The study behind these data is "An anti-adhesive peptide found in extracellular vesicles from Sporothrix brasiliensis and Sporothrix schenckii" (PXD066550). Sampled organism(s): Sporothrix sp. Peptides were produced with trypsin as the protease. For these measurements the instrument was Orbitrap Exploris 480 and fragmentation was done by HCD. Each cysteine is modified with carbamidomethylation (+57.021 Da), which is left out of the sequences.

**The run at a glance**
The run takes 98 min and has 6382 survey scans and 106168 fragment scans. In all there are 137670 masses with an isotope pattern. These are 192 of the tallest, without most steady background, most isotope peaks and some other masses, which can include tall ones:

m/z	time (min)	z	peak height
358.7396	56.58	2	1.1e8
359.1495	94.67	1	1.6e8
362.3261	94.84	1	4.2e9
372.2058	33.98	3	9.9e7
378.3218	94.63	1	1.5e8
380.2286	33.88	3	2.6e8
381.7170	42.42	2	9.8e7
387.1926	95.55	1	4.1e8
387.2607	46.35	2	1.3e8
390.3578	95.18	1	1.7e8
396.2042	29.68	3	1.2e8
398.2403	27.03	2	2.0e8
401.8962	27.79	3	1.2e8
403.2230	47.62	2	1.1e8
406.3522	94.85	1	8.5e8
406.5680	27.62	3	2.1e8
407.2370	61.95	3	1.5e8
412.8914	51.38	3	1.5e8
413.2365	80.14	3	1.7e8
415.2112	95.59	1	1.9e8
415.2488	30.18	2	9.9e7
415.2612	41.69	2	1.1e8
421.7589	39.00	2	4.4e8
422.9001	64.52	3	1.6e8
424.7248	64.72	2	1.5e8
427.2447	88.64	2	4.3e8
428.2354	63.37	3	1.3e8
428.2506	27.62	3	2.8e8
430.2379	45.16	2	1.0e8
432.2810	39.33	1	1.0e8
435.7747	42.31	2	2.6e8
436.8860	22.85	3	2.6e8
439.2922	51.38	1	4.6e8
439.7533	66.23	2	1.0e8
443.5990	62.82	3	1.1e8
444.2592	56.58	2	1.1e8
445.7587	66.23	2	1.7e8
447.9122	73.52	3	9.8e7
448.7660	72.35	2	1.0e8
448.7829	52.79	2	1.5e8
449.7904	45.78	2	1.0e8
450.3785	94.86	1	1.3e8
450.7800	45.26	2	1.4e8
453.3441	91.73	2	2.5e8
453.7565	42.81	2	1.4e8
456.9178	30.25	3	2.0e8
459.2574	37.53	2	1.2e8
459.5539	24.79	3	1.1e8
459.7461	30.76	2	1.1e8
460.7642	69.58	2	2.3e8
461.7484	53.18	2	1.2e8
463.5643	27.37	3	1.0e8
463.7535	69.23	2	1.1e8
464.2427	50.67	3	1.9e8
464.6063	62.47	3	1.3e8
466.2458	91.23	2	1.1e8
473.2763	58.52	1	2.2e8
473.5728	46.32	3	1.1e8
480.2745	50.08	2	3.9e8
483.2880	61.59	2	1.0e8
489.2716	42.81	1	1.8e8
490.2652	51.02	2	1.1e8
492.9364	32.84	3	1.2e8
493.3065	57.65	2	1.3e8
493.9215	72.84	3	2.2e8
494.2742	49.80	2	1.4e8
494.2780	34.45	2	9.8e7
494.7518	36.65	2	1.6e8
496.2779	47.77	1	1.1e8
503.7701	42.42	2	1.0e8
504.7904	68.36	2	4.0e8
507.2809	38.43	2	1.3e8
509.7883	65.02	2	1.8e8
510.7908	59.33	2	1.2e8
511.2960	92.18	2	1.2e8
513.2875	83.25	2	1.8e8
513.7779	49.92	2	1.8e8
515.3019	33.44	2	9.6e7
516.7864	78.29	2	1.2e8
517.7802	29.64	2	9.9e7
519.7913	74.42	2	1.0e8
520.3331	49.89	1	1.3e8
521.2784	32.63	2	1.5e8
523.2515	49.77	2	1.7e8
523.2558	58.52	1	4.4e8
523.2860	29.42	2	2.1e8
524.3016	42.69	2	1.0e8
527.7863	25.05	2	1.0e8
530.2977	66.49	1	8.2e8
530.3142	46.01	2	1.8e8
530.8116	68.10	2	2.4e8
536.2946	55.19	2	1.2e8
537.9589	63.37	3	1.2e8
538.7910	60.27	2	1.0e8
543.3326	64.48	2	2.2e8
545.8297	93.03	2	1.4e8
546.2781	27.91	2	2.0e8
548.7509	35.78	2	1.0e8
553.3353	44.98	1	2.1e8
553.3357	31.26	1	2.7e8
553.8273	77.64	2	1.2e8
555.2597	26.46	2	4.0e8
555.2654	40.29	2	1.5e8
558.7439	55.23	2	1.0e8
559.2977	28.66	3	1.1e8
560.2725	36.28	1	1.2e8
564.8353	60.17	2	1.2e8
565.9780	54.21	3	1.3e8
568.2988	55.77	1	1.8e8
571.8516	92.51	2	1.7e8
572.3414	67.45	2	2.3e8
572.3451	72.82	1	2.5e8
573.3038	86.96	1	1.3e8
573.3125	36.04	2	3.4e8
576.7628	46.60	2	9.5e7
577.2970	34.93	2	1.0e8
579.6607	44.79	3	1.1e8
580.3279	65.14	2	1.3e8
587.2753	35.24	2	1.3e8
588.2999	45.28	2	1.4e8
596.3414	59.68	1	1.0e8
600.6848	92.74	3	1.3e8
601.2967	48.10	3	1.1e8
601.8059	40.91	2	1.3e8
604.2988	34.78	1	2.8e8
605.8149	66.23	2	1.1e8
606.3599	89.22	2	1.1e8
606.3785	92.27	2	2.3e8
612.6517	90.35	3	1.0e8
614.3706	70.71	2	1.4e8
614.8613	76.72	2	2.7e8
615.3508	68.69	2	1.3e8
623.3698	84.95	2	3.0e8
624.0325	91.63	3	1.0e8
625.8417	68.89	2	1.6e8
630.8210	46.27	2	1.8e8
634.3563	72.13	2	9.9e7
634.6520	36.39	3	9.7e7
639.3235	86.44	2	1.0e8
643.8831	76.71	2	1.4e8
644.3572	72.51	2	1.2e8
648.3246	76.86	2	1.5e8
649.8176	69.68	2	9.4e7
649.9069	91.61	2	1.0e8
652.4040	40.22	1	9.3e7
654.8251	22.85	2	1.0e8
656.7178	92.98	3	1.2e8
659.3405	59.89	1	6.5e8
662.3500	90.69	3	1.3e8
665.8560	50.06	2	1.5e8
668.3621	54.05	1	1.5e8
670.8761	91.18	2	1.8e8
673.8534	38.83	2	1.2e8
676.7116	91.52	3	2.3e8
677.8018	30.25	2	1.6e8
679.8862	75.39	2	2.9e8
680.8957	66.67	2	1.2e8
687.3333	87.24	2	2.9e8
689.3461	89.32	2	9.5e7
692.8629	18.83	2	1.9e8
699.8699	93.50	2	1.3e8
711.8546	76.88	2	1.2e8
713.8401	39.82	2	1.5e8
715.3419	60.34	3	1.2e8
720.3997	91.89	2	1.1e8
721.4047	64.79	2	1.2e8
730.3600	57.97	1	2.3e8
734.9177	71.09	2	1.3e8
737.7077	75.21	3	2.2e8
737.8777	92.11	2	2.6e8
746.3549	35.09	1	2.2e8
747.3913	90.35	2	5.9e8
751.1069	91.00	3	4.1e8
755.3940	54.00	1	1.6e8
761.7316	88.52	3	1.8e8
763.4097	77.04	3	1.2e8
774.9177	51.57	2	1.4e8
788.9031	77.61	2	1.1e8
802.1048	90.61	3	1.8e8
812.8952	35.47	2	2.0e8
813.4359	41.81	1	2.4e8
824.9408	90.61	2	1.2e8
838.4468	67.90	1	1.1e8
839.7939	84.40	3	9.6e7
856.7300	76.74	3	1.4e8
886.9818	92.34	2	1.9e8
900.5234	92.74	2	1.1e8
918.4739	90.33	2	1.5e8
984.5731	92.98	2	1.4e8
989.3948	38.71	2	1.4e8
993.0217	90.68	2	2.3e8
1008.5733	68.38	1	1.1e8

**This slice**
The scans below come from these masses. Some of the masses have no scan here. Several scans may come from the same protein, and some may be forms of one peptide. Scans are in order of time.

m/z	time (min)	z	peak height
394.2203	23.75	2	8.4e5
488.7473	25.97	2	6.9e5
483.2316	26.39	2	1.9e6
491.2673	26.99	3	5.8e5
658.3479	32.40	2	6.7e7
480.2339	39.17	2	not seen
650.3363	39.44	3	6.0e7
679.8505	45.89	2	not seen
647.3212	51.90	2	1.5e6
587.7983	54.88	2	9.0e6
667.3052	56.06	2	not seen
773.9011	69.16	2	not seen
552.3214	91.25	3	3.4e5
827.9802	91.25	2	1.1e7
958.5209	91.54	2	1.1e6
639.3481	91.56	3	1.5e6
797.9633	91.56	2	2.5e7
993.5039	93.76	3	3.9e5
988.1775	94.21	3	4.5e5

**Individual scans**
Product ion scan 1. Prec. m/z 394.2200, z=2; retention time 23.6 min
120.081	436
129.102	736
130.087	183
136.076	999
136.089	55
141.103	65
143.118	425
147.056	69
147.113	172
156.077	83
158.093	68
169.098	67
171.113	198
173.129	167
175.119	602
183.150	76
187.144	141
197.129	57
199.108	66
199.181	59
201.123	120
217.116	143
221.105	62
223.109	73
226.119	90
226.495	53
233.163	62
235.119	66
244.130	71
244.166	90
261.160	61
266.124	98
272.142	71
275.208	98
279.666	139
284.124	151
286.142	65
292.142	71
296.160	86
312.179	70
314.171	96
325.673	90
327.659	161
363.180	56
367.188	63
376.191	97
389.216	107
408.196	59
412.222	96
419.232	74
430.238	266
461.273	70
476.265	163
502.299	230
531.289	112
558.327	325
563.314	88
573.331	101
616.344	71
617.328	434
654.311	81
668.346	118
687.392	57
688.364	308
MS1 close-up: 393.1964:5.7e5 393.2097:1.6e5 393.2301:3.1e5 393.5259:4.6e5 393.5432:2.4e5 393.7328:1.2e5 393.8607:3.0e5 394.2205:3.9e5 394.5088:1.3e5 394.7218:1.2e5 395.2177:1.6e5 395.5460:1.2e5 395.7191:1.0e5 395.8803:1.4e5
Ion assignments: 175.119 = y1+, 389.216 = y3+, 502.299 = y4+, 617.328 = y5+, 688.364 = y6+, 171.113 = b2+, 286.142 = b3+, 158.093 = y1-NH3+, 143.118 = a2+
Peptide: VADIVDR (fairly confident)
From: a variant or close relative of Serine hydroxymethyltransferase (CBS2, A0ABP0D8E5, Sporothrix epigloea)

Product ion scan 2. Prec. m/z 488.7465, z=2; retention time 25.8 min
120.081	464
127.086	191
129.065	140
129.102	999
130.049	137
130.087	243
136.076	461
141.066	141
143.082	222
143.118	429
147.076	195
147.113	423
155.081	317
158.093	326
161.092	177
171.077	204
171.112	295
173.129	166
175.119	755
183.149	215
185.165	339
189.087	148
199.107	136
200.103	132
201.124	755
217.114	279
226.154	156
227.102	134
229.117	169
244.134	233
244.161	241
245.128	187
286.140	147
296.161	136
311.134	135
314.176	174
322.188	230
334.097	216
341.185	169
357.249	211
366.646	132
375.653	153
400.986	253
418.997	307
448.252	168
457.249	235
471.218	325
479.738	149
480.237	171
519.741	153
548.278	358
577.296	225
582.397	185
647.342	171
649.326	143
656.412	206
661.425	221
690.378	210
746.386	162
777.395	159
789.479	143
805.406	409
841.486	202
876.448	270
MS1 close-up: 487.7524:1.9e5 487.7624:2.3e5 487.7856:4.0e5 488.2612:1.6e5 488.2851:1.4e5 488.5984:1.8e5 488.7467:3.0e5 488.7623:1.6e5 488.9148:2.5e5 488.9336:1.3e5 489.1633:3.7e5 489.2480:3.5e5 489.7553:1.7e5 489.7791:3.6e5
Ion assignments: 175.119 = y1+, 322.188 = y2+, 548.278 = y4+, 649.326 = y5+, 777.395 = y6+, 200.103 = b2+, 158.093 = y1-NH3+, 311.134 = b3-NH3+, 479.738 = precursor-H2O++, 480.237 = precursor-NH3++, 120.081 = F immonium
Peptide: QAQTPEFR (fairly confident)
From: Serine hydroxymethyltransferase (CBS2, A0ABP0D8E5, Sporothrix epigloea)

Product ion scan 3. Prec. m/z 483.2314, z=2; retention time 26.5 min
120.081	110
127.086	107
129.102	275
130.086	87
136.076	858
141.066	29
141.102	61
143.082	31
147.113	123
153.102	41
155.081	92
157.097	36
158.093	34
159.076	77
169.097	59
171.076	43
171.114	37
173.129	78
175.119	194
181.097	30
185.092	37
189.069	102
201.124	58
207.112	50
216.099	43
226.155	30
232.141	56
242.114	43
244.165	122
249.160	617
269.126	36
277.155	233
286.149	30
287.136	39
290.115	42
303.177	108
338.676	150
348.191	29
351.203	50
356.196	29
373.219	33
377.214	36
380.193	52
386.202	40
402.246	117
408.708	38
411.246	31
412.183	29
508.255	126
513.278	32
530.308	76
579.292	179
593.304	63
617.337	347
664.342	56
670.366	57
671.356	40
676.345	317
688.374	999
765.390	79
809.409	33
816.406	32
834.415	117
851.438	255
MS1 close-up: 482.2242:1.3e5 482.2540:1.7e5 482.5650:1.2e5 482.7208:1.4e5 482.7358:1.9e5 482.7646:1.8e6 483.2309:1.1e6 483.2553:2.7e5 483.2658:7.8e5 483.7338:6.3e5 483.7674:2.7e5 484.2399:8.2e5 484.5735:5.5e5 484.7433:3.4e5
Ion assignments: 175.119 = y1+, 377.214 = y3+, 508.255 = y4+, 579.292 = y5+, 676.345 = y6+, 338.676 = y6++, 834.415 = y8+, 189.069 = b2+, 290.115 = b3+, 158.093 = y1-NH3+, 380.193 = y7-H2O++, 816.406 = y8-H2O+, 408.708 = y8-H2O++
Peptide: MGTPAMTTR (confident)
From: Serine hydroxymethyltransferase (CBS2, A0ABP0D8E5, Sporothrix epigloea)
Likely co-fragmented peptide: LYASQVAGR, charge 2, m/z 482.77; its peaks: 232.141 = y2+, 277.155 = b2+, 303.177 = y3+, 348.191 = b3+, 402.246 = y4+, 530.308 = y5+, 617.337 = y6+, 688.374 = y7+, 851.438 = y8+

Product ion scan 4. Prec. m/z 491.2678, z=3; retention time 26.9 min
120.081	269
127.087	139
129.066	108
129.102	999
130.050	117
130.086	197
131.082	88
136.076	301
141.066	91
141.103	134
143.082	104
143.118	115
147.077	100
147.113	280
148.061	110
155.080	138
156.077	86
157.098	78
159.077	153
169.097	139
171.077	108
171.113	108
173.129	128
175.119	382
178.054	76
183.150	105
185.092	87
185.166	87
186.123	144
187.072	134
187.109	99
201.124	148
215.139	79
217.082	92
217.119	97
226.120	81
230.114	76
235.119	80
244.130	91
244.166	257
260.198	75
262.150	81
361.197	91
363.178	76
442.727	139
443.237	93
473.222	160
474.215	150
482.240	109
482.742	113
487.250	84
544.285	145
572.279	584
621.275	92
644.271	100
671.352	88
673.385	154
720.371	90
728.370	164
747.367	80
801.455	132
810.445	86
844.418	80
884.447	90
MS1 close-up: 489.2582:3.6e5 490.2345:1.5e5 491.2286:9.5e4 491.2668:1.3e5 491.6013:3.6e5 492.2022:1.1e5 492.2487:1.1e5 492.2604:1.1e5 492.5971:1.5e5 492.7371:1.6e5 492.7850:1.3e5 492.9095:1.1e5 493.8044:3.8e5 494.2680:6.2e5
Ion assignments: 147.113 = y1+, 244.166 = y2+, 673.385 = y7+, 801.455 = y9+, 443.237 = b5+, 572.279 = b6+, 671.352 = b7+, 728.370 = b8+, 129.102 = y1-H2O+, 130.086 = y1-NH3+, 544.285 = a6+, 230.114 = ATG internal
Peptide: RATGGEVGASSALAPK (fairly confident)
From: 60S ribosomal protein L12 (RPL12, A0ABP0DFQ1, Sporothrix epigloea)

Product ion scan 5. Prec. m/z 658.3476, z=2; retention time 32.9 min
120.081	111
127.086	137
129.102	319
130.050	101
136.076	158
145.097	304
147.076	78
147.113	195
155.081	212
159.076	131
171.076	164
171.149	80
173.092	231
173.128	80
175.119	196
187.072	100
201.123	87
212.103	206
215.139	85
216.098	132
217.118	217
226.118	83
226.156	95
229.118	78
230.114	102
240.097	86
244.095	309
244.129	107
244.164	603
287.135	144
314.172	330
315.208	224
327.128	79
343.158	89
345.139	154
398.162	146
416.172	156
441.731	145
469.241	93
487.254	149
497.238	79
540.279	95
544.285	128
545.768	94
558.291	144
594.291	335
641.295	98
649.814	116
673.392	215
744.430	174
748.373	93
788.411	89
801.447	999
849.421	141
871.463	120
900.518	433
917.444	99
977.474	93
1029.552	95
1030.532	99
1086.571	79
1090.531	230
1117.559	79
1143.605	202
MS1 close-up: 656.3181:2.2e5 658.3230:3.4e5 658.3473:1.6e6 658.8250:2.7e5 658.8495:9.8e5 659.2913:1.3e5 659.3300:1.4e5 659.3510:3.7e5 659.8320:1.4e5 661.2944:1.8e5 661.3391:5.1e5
Against scan 4, this peptide measures about 156.10 Da lighter. Shared peaks include that scan's y1+, y2+, y7+ and y9+. Moved by the same mass: scan 4's b5+ to 287.135 (b4+ here), b6+ to 416.172 (b5+ here).
Ion assignments: 147.113 = y1+, 244.164 = y2+, 315.208 = y3+, 673.392 = y7+, 744.430 = y8+, 801.447 = y9+, 900.518 = y10+, 1029.552 = y11+, 1086.571 = y12+, 1143.605 = y13+, 173.092 = b2+, 230.114 = b3+, 287.135 = b4+, 416.172 = b5+, 129.102 = y1-H2O+, 226.156 = y2-H2O+, 155.081 = b2-H2O+, 212.103 = b3-H2O+, 398.162 = b5-H2O+, 497.238 = b6-H2O+, 145.097 = a2+, 159.076 = TG internal, 187.072 = GE internal, 201.123 = EV-CO internal, 216.098 = TGG internal, 229.118 = EV internal, 244.095 = GGE internal, 345.139 = TGGE internal
Peptide: ATGGEVGASSALAPK (confident)
From: 60S ribosomal protein L12 (RPL12, A0ABP0DFQ1, Sporothrix epigloea)

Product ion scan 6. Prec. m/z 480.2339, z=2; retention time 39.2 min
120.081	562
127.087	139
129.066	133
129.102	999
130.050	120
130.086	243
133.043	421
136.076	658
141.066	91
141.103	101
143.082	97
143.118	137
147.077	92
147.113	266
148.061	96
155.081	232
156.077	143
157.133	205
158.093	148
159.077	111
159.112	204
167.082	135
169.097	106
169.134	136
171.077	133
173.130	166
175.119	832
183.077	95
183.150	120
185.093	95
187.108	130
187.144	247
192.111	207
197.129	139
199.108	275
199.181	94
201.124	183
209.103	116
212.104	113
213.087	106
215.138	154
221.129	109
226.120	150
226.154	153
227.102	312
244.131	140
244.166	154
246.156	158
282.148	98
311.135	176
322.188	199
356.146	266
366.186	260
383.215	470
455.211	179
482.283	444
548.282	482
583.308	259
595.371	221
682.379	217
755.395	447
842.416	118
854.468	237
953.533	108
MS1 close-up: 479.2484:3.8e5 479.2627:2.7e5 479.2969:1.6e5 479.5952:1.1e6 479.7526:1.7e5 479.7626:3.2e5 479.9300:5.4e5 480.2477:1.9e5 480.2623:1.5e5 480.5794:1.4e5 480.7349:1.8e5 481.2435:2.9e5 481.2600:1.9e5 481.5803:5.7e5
Relative to scan 2, this peptide measures about 17.03 Da lighter. Recurring here: scan 2's y1+, y2+ and y4+. Shifted by that mass: that scan's b2+ to 183.077.
Ion assignments: 175.119 = y1+, 322.188 = y2+, 548.282 = y4+, 183.077 = b2+, 311.135 = b3+, 158.093 = y1-NH3+, 155.081 = a2+, 120.081 = F immonium
Peptide: [Gln->pyro-Glu]-QAQTPEFR (confident)
From: Serine hydroxymethyltransferase (CBS2, A0ABP0D8E5, Sporothrix epigloea)

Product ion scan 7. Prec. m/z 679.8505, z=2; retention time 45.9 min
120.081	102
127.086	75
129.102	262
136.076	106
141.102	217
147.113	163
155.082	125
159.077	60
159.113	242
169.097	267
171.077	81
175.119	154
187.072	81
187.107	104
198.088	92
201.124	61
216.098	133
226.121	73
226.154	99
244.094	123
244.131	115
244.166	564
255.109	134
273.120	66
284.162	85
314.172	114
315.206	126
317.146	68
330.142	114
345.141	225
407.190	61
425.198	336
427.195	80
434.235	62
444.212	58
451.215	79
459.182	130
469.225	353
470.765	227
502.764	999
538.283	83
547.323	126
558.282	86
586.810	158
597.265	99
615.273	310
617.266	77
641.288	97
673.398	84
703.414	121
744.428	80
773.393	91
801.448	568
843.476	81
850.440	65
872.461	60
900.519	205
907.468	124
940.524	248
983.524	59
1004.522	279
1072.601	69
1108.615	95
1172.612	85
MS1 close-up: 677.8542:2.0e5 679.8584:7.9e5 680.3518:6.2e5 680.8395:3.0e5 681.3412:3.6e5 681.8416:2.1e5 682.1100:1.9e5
Compared with scan 5, this peptide measures about 43.01 Da heavier. Recurring here: scan 5's y1+, y2+, y3+, y7+, y8+, y9+ and y10+. Shifted by that mass: that scan's b2+ to 216.098, b3+ to 273.120, b4+ to 330.142, b5+ to 459.182.
Ion assignments: 147.113 = y1+, 244.166 = y2+, 315.206 = y3+, 673.398 = y7+, 744.428 = y8+, 801.448 = y9+, 900.519 = y10+, 216.098 = b2+, 273.120 = b3+, 330.142 = b4+, 459.182 = b5+, 615.273 = b7+, 129.102 = y1-H2O+, 226.154 = y2-H2O+, 198.088 = b2-H2O+, 255.109 = b3-H2O+, 597.265 = b7-H2O+, 244.094 = GGE internal, 317.146 = ASSA internal, 345.141 = TGGE internal
Peptide: [Carbamyl]-ATGGEVGASSALAPK (fairly confident)
From: 60S ribosomal protein L12 (RPL12, A0ABP0DFQ1, Sporothrix epigloea)

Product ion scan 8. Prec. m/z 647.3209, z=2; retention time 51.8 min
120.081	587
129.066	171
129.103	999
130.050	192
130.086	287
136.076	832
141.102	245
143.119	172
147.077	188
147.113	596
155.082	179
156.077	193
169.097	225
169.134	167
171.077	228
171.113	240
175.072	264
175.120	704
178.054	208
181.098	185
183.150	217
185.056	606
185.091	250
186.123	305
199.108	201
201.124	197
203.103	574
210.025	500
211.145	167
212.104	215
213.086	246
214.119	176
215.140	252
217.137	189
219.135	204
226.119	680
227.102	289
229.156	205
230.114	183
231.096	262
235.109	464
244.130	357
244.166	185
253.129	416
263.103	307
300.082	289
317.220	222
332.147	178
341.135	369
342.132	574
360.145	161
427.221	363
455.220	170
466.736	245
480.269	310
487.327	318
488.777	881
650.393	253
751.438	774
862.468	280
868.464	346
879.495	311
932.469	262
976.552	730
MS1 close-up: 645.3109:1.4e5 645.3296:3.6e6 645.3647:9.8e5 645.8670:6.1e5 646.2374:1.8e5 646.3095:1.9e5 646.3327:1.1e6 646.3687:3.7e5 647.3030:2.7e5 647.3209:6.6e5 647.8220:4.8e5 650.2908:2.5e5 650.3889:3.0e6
Ion assignments: 147.113 = y1+, 317.220 = y3+, 487.327 = y5+, 650.393 = y6+, 751.438 = y7+, 879.495 = y8+, 976.552 = y9+, 488.777 = y9++, 129.103 = y1-H2O+, 130.086 = y1-NH3+, 862.468 = y8-NH3+, 480.269 = y9-NH3++, 185.056 = b2-H2O+, 300.082 = b3-H2O+, 175.072 = a2+, 136.076 = Y immonium
Peptide: DSDPQTYGLGIK (confident)
From: electron-transferring-flavoprotein dehydrogenase (SEUCBS140593_003767, A0ABP0BHG4, Sporothrix eucalyptigena)

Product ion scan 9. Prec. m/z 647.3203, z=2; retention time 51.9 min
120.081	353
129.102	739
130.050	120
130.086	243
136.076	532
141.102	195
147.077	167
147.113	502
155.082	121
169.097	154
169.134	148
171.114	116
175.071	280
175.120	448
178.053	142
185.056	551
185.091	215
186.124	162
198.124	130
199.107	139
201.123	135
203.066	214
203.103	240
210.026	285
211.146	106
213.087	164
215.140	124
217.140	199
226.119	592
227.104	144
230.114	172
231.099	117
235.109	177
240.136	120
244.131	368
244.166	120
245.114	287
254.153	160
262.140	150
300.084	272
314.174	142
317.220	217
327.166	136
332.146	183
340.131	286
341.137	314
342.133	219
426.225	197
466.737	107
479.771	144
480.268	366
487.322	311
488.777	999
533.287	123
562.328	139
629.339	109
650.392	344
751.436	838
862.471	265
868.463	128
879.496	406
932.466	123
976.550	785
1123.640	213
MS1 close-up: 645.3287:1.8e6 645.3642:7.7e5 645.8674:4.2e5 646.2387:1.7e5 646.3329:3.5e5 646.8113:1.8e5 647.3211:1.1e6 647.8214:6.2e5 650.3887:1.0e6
The same precursor as scan 8 and at about the same time. The peaks in common include that scan's y1+, y3+, y5+, y6+, y7+, y8+, y9+ and y9++.
Ion assignments: 147.113 = y1+, 317.220 = y3+, 487.322 = y5+, 650.392 = y6+, 751.436 = y7+, 879.496 = y8+, 976.550 = y9+, 488.777 = y9++, 203.066 = b2+, 129.102 = y1-H2O+, 130.086 = y1-NH3+, 862.471 = y8-NH3+, 479.771 = y9-H2O++, 480.268 = y9-NH3++, 185.056 = b2-H2O+, 300.084 = b3-H2O+, 175.071 = a2+, 171.114 = GL internal, 185.091 = DP-CO internal, 198.124 = PQ-CO internal, 213.087 = DP internal, 226.119 = PQ internal, 230.114 = QT internal, 327.166 = PQT internal, 136.076 = Y immonium
Peptide: DSDPQTYGLGIK (confident)
From: electron-transferring-flavoprotein dehydrogenase (SEUCBS140593_003767, A0ABP0BHG4, Sporothrix eucalyptigena)

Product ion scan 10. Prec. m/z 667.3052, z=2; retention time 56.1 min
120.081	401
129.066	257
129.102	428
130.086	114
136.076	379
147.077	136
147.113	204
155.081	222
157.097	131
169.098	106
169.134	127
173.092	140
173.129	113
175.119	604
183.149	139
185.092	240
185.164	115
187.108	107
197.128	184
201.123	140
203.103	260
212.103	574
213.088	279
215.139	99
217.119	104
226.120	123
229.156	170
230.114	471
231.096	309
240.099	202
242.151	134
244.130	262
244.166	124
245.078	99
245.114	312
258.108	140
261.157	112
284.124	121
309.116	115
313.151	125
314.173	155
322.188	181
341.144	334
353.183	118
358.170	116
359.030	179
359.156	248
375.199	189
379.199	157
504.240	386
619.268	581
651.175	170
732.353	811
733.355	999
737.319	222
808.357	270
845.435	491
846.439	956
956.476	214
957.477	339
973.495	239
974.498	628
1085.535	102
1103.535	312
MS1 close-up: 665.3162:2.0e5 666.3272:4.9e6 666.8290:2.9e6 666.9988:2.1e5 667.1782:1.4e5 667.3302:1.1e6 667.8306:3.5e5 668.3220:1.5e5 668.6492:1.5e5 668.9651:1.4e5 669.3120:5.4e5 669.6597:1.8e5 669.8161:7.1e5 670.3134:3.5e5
Ion assignments: 175.119 = y1+, 322.188 = y2+, 737.319 = y6+, 808.357 = y7+, 379.199 = b4-H2O+, 197.128 = a2+, 120.081 = F immonium
Peptide: [Gln->pyro-Glu]-QLATEAGNEDFR (tentative)
From: electron-transferring-flavoprotein dehydrogenase (SEUCBS140593_003767, A0ABP0BHG4, Sporothrix eucalyptigena), if the peptide is right
Likely co-fragmented peptide: GATEQLLDEAER, charge 2, m/z 666.33; its peaks: 129.066 = b2+, 230.114 = b3+, 359.156 = b4+, 375.199 = y3+, 504.240 = y4+, 619.268 = y5+, 732.353 = y6+, 845.435 = y7+, 973.495 = y8+

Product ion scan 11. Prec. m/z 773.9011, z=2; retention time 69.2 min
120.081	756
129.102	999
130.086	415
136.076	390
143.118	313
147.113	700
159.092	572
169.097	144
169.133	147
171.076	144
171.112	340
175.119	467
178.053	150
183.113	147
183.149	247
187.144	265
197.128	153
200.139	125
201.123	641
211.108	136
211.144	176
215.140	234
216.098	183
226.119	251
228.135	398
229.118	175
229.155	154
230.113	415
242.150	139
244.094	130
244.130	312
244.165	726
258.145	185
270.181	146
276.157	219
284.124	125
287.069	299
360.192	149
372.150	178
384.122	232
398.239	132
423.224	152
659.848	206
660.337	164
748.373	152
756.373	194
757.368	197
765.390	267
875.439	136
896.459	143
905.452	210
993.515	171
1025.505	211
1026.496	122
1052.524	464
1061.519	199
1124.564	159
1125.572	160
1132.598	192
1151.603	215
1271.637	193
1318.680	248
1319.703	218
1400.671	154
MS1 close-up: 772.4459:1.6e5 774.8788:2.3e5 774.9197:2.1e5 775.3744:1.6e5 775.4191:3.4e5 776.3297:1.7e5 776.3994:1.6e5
Ion assignments: 147.113 = y1+, 276.157 = y2+, 423.224 = y3+, 1132.598 = y9+, 1318.680 = y10+, 659.848 = y10++, 229.118 = b2+, 896.459 = b7+, 1025.505 = b8+, 1124.564 = b9+, 1271.637 = b10+, 1400.671 = b11+, 129.102 = y1-H2O+, 130.086 = y1-NH3+, 258.145 = y2-H2O+, 211.108 = b2-H2O+, 201.123 = a2+, 765.390 = precursor-NH3++, 120.081 = F immonium, 159.092 = W immonium, 1125.572 = b9+ iso1
Peptide: EVWEVRPEVFEK (fairly confident)
From: a variant or close relative of electron-transferring-flavoprotein dehydrogenase (SEUCBS140593_003767, A0ABP0BHG4, Sporothrix eucalyptigena)

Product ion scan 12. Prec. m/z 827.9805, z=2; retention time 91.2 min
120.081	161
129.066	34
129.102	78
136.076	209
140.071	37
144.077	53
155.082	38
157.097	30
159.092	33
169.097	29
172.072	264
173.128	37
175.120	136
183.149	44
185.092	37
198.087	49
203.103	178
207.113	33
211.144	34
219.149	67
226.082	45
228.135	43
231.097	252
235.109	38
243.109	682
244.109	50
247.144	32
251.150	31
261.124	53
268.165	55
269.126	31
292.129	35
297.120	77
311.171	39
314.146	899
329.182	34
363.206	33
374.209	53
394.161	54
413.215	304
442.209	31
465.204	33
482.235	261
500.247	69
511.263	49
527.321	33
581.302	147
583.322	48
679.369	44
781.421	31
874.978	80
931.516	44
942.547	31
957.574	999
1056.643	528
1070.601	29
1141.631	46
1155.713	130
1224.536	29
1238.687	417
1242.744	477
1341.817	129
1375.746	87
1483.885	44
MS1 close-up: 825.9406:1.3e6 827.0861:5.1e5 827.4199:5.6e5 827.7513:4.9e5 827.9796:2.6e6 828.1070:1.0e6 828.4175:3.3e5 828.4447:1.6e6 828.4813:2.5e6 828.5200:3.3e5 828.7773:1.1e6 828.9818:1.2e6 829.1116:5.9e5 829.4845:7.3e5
Ion assignments: 175.120 = y1+, 957.574 = y9+, 1056.643 = y10+, 1155.713 = y11+, 1242.744 = y12+, 1341.817 = y13+, 1483.885 = y15+, 172.072 = b1+, 243.109 = b2+, 314.146 = b3+, 413.215 = b4+, 500.247 = b5+, 226.082 = b2-NH3+, 297.120 = b3-NH3+, 482.235 = b5-H2O+, 581.302 = b6-H2O+, 144.077 = a1+, 329.182 = AAVS internal
Peptide: [Carbamyl]-QAAVSVVPTASSLIIR (fairly confident)
From: 60S ribosomal protein L12 (RPL12, A0ABP0DFQ1, Sporothrix epigloea)

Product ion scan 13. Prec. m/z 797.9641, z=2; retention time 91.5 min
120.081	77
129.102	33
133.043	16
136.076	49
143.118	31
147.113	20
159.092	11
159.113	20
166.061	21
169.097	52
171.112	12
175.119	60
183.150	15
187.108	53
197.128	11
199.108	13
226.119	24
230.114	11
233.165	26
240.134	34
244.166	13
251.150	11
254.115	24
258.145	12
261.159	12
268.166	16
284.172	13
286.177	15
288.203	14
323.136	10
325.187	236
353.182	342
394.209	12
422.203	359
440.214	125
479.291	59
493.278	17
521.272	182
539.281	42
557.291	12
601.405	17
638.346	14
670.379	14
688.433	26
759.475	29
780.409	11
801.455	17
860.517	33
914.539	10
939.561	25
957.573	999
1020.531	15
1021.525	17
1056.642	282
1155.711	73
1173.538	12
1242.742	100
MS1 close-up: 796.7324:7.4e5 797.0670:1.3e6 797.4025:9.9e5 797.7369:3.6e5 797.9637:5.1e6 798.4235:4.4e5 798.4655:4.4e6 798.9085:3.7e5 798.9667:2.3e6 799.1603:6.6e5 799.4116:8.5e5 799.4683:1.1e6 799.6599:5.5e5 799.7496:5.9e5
Against scan 12, the neutral mass is about 60.03 Da lighter. Recurring here: that scan's y1+, y9+, y10+, y11+ and y12+. Moved by the same mass: scan 12's b3+ to 254.115, b4+ to 353.182, b5+ to 440.214.
Ion assignments: 175.119 = y1+, 288.203 = y2+, 601.405 = y5+, 688.433 = y6+, 759.475 = y7+, 860.517 = y8+, 957.573 = y9+, 479.291 = y9++, 1056.642 = y10+, 1155.711 = y11+, 1242.742 = y12+, 254.115 = b3+, 353.182 = b4+, 440.214 = b5+, 539.281 = b6+, 638.346 = b7+, 939.561 = y9-H2O+, 422.203 = b5-H2O+, 521.272 = b6-H2O+, 226.119 = a3+, 325.187 = a4+, 143.118 = AV-CO internal, 159.113 = VS-CO internal, 169.097 = VS-H2O internal, 171.112 = AV internal, 187.108 = VS internal, 197.128 = VP internal, 199.108 = PT internal, 240.134 = AVS-H2O internal, 258.145 = AVS internal, 268.166 = VSV-H2O internal, 286.177 = VSV internal, 557.291 = PTASSL internal
Peptide: [Gln->pyro-Glu]-QAAVSVVPTASSLIIR (confident)
From: 60S ribosomal protein L12 (RPL12, A0ABP0DFQ1, Sporothrix epigloea)

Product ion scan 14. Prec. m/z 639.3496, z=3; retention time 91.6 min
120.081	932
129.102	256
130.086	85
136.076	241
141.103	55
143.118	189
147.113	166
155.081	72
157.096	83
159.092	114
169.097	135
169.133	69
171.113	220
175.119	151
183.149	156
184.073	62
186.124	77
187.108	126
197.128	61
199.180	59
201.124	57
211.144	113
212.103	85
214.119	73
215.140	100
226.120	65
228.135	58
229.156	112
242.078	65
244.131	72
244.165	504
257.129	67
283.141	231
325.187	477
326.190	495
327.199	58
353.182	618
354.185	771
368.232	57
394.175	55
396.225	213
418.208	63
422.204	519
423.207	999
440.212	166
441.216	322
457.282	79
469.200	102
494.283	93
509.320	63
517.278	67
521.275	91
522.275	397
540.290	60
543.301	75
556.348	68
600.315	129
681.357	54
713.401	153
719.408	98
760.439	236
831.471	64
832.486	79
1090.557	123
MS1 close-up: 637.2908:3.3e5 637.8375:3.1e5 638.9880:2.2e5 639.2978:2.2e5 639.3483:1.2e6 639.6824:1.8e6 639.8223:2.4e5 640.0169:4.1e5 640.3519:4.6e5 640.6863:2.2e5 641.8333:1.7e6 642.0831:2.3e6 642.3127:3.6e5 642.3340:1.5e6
Ion assignments: 147.113 = y1+, 244.165 = y2+, 457.282 = y4+, 556.348 = y5+, 760.439 = y7+, 831.471 = y8+, 517.278 = y10++, 1090.557 = y11+, 171.113 = b2+, 600.315 = b7+, 713.401 = b8+, 129.102 = y1-H2O+, 130.086 = y1-NH3+, 143.118 = a2+, 212.103 = PGG internal, 283.141 = PGGA internal, 396.225 = PGGAI internal, 418.208 = GFVN internal, 120.081 = F immonium
Peptide: VAFPGGAIIGDSAGFVNVPK (confident)
From: electron-transferring-flavoprotein dehydrogenase (SEUCBS140593_003767, A0ABP0BHG4, Sporothrix eucalyptigena)

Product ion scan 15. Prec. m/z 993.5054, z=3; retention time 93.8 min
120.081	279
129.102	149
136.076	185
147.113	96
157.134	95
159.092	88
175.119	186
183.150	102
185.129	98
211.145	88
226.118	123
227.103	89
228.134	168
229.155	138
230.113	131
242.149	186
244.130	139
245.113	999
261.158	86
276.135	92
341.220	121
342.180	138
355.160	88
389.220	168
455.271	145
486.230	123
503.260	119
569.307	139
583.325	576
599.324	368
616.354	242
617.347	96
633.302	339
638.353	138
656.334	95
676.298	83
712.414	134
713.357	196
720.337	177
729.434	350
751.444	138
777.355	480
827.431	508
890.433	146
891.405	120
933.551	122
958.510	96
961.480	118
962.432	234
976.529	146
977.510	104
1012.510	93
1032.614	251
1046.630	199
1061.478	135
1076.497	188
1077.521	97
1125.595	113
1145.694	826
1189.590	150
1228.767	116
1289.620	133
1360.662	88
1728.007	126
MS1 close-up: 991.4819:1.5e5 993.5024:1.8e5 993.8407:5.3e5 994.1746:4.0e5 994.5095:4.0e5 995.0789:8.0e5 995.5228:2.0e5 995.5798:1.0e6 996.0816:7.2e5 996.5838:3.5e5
Ion assignments: 147.113 = y1+, 261.158 = y2+, 633.302 = y5+, 720.337 = y6+, 777.355 = y7+, 890.433 = y8+, 961.480 = y9+, 1076.497 = y10+, 1189.590 = y11+, 276.135 = b2+, 389.220 = b3+, 503.260 = b4+, 616.354 = b5+, 729.434 = b6+, 129.102 = y1-H2O+, 244.130 = y2-NH3+, 569.307 = y5-CH4SO+, 656.334 = y6-CH4SO+, 713.357 = y7-CH4SO+, 1012.510 = y10-CH4SO+, 1125.595 = y11-CH4SO+, 486.230 = b4-NH3+, 599.324 = b5-NH3+, 712.414 = b6-NH3+, 242.149 = ALG internal, 341.220 = INL internal, 676.298 = PSENFT internal, 120.081 = F immonium
Peptide: QFINLIPSENFTSQAVLDALGSPM[Oxidation]QNK (confident)
From: Serine hydroxymethyltransferase (CBS2, A0ABP0D8E5, Sporothrix epigloea)

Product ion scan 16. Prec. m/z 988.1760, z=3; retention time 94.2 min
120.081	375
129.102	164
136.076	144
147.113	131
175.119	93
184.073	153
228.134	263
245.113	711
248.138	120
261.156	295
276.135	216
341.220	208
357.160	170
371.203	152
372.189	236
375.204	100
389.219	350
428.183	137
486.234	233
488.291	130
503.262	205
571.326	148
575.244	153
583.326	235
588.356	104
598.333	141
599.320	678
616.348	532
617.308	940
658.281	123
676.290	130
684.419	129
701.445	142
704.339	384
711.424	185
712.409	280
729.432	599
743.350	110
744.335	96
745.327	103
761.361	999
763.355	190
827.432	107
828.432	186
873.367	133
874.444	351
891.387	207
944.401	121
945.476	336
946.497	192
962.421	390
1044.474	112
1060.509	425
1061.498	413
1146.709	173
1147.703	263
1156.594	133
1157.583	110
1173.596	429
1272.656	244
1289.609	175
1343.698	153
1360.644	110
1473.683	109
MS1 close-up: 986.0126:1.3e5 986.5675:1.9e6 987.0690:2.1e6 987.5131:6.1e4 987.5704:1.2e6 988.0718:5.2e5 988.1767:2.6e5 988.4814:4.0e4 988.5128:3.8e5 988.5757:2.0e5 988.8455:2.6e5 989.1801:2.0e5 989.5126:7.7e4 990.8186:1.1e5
Compared with scan 15, the neutral mass is about 15.99 Da lighter. The peaks in common include scan 15's b2+, b3+, b4+, b5+, b6+, y1+ and y2+. Moved by the same mass: that scan's y5+ to 617.308, y6+ to 704.339, y7+ to 761.361, y8+ to 874.444, y9+ to 945.476.
Ion assignments: 147.113 = y1+, 261.156 = y2+, 617.308 = y5+, 704.339 = y6+, 761.361 = y7+, 874.444 = y8+, 945.476 = y9+, 1060.509 = y10+, 1173.596 = y11+, 1272.656 = y12+, 1343.698 = y13+, 276.135 = b2+, 389.219 = b3+, 503.262 = b4+, 616.348 = b5+, 729.432 = b6+, 1156.594 = b10+, 129.102 = y1-H2O+, 743.350 = y7-H2O+, 744.335 = y7-NH3+, 371.203 = b3-H2O+, 372.189 = b3-NH3+, 486.234 = b4-NH3+, 598.333 = b5-H2O+, 599.320 = b5-NH3+, 711.424 = b6-H2O+, 712.409 = b6-NH3+, 248.138 = a2+, 228.134 = IN internal, 341.220 = INL internal, 357.160 = PMQ internal, 375.204 = FIN internal, 575.244 = PSENF internal, 676.290 = PSENFT internal, 120.081 = F immonium
Peptide: QFINLIPSENFTSQAVLDALGSPMQNK (confident)
From: Serine hydroxymethyltransferase (CBS2, A0ABP0D8E5, Sporothrix epigloea)

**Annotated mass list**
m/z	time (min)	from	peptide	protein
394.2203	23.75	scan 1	VADIVDR	a variant or close relative of CBS2
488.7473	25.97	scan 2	QAQTPEFR	CBS2
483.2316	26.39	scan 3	MGTPAMTTR	CBS2
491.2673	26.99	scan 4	RATGGEVGASSALAPK	RPL12
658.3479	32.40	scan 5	ATGGEVGASSALAPK	RPL12
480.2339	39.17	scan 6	[Gln->pyro-Glu]-QAQTPEFR	CBS2
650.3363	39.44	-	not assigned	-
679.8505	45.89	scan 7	[Carbamyl]-ATGGEVGASSALAPK	RPL12
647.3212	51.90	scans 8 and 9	DSDPQTYGLGIK	electron-transferring-flavoprotein dehydrogenase (A0ABP0BHG4)
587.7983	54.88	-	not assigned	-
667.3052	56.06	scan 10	[Gln->pyro-Glu]-QLATEAGNEDFR (uncertain)	electron-transferring-flavoprotein dehydrogenase (A0ABP0BHG4), if the peptide is right
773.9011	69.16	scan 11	EVWEVRPEVFEK	a variant or close relative of electron-transferring-flavoprotein dehydrogenase (A0ABP0BHG4)
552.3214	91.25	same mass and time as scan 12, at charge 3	[Carbamyl]-QAAVSVVPTASSLIIR	RPL12
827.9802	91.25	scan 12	[Carbamyl]-QAAVSVVPTASSLIIR	RPL12
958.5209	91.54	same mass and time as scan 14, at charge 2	VAFPGGAIIGDSAGFVNVPK	electron-transferring-flavoprotein dehydrogenase (A0ABP0BHG4)
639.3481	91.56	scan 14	VAFPGGAIIGDSAGFVNVPK	electron-transferring-flavoprotein dehydrogenase (A0ABP0BHG4)
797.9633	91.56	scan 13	[Gln->pyro-Glu]-QAAVSVVPTASSLIIR	RPL12
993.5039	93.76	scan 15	QFINLIPSENFTSQAVLDALGSPM[Oxidation]QNK	CBS2
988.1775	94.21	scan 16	QFINLIPSENFTSQAVLDALGSPMQNK	CBS2

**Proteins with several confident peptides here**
- Scans 1, 2, 3, 6, 15 and 16: 4 peptides of Serine hydroxymethyltransferase (CBS2, A0ABP0D8E5, Sporothrix epigloea) or of its close relatives.
- Scans 4, 5, 7, 12 and 13: 3 peptides of 60S ribosomal protein L12 (RPL12, A0ABP0DFQ1, Sporothrix epigloea). These scans cover residues 16-31 and 68-83 of its 165 residues.
- Scans 8, 9, 11 and 14: 3 peptides of electron-transferring-flavoprotein dehydrogenase (SEUCBS140593_003767, A0ABP0BHG4, Sporothrix eucalyptigena) or of its close relatives. Scan 10 may belong here too.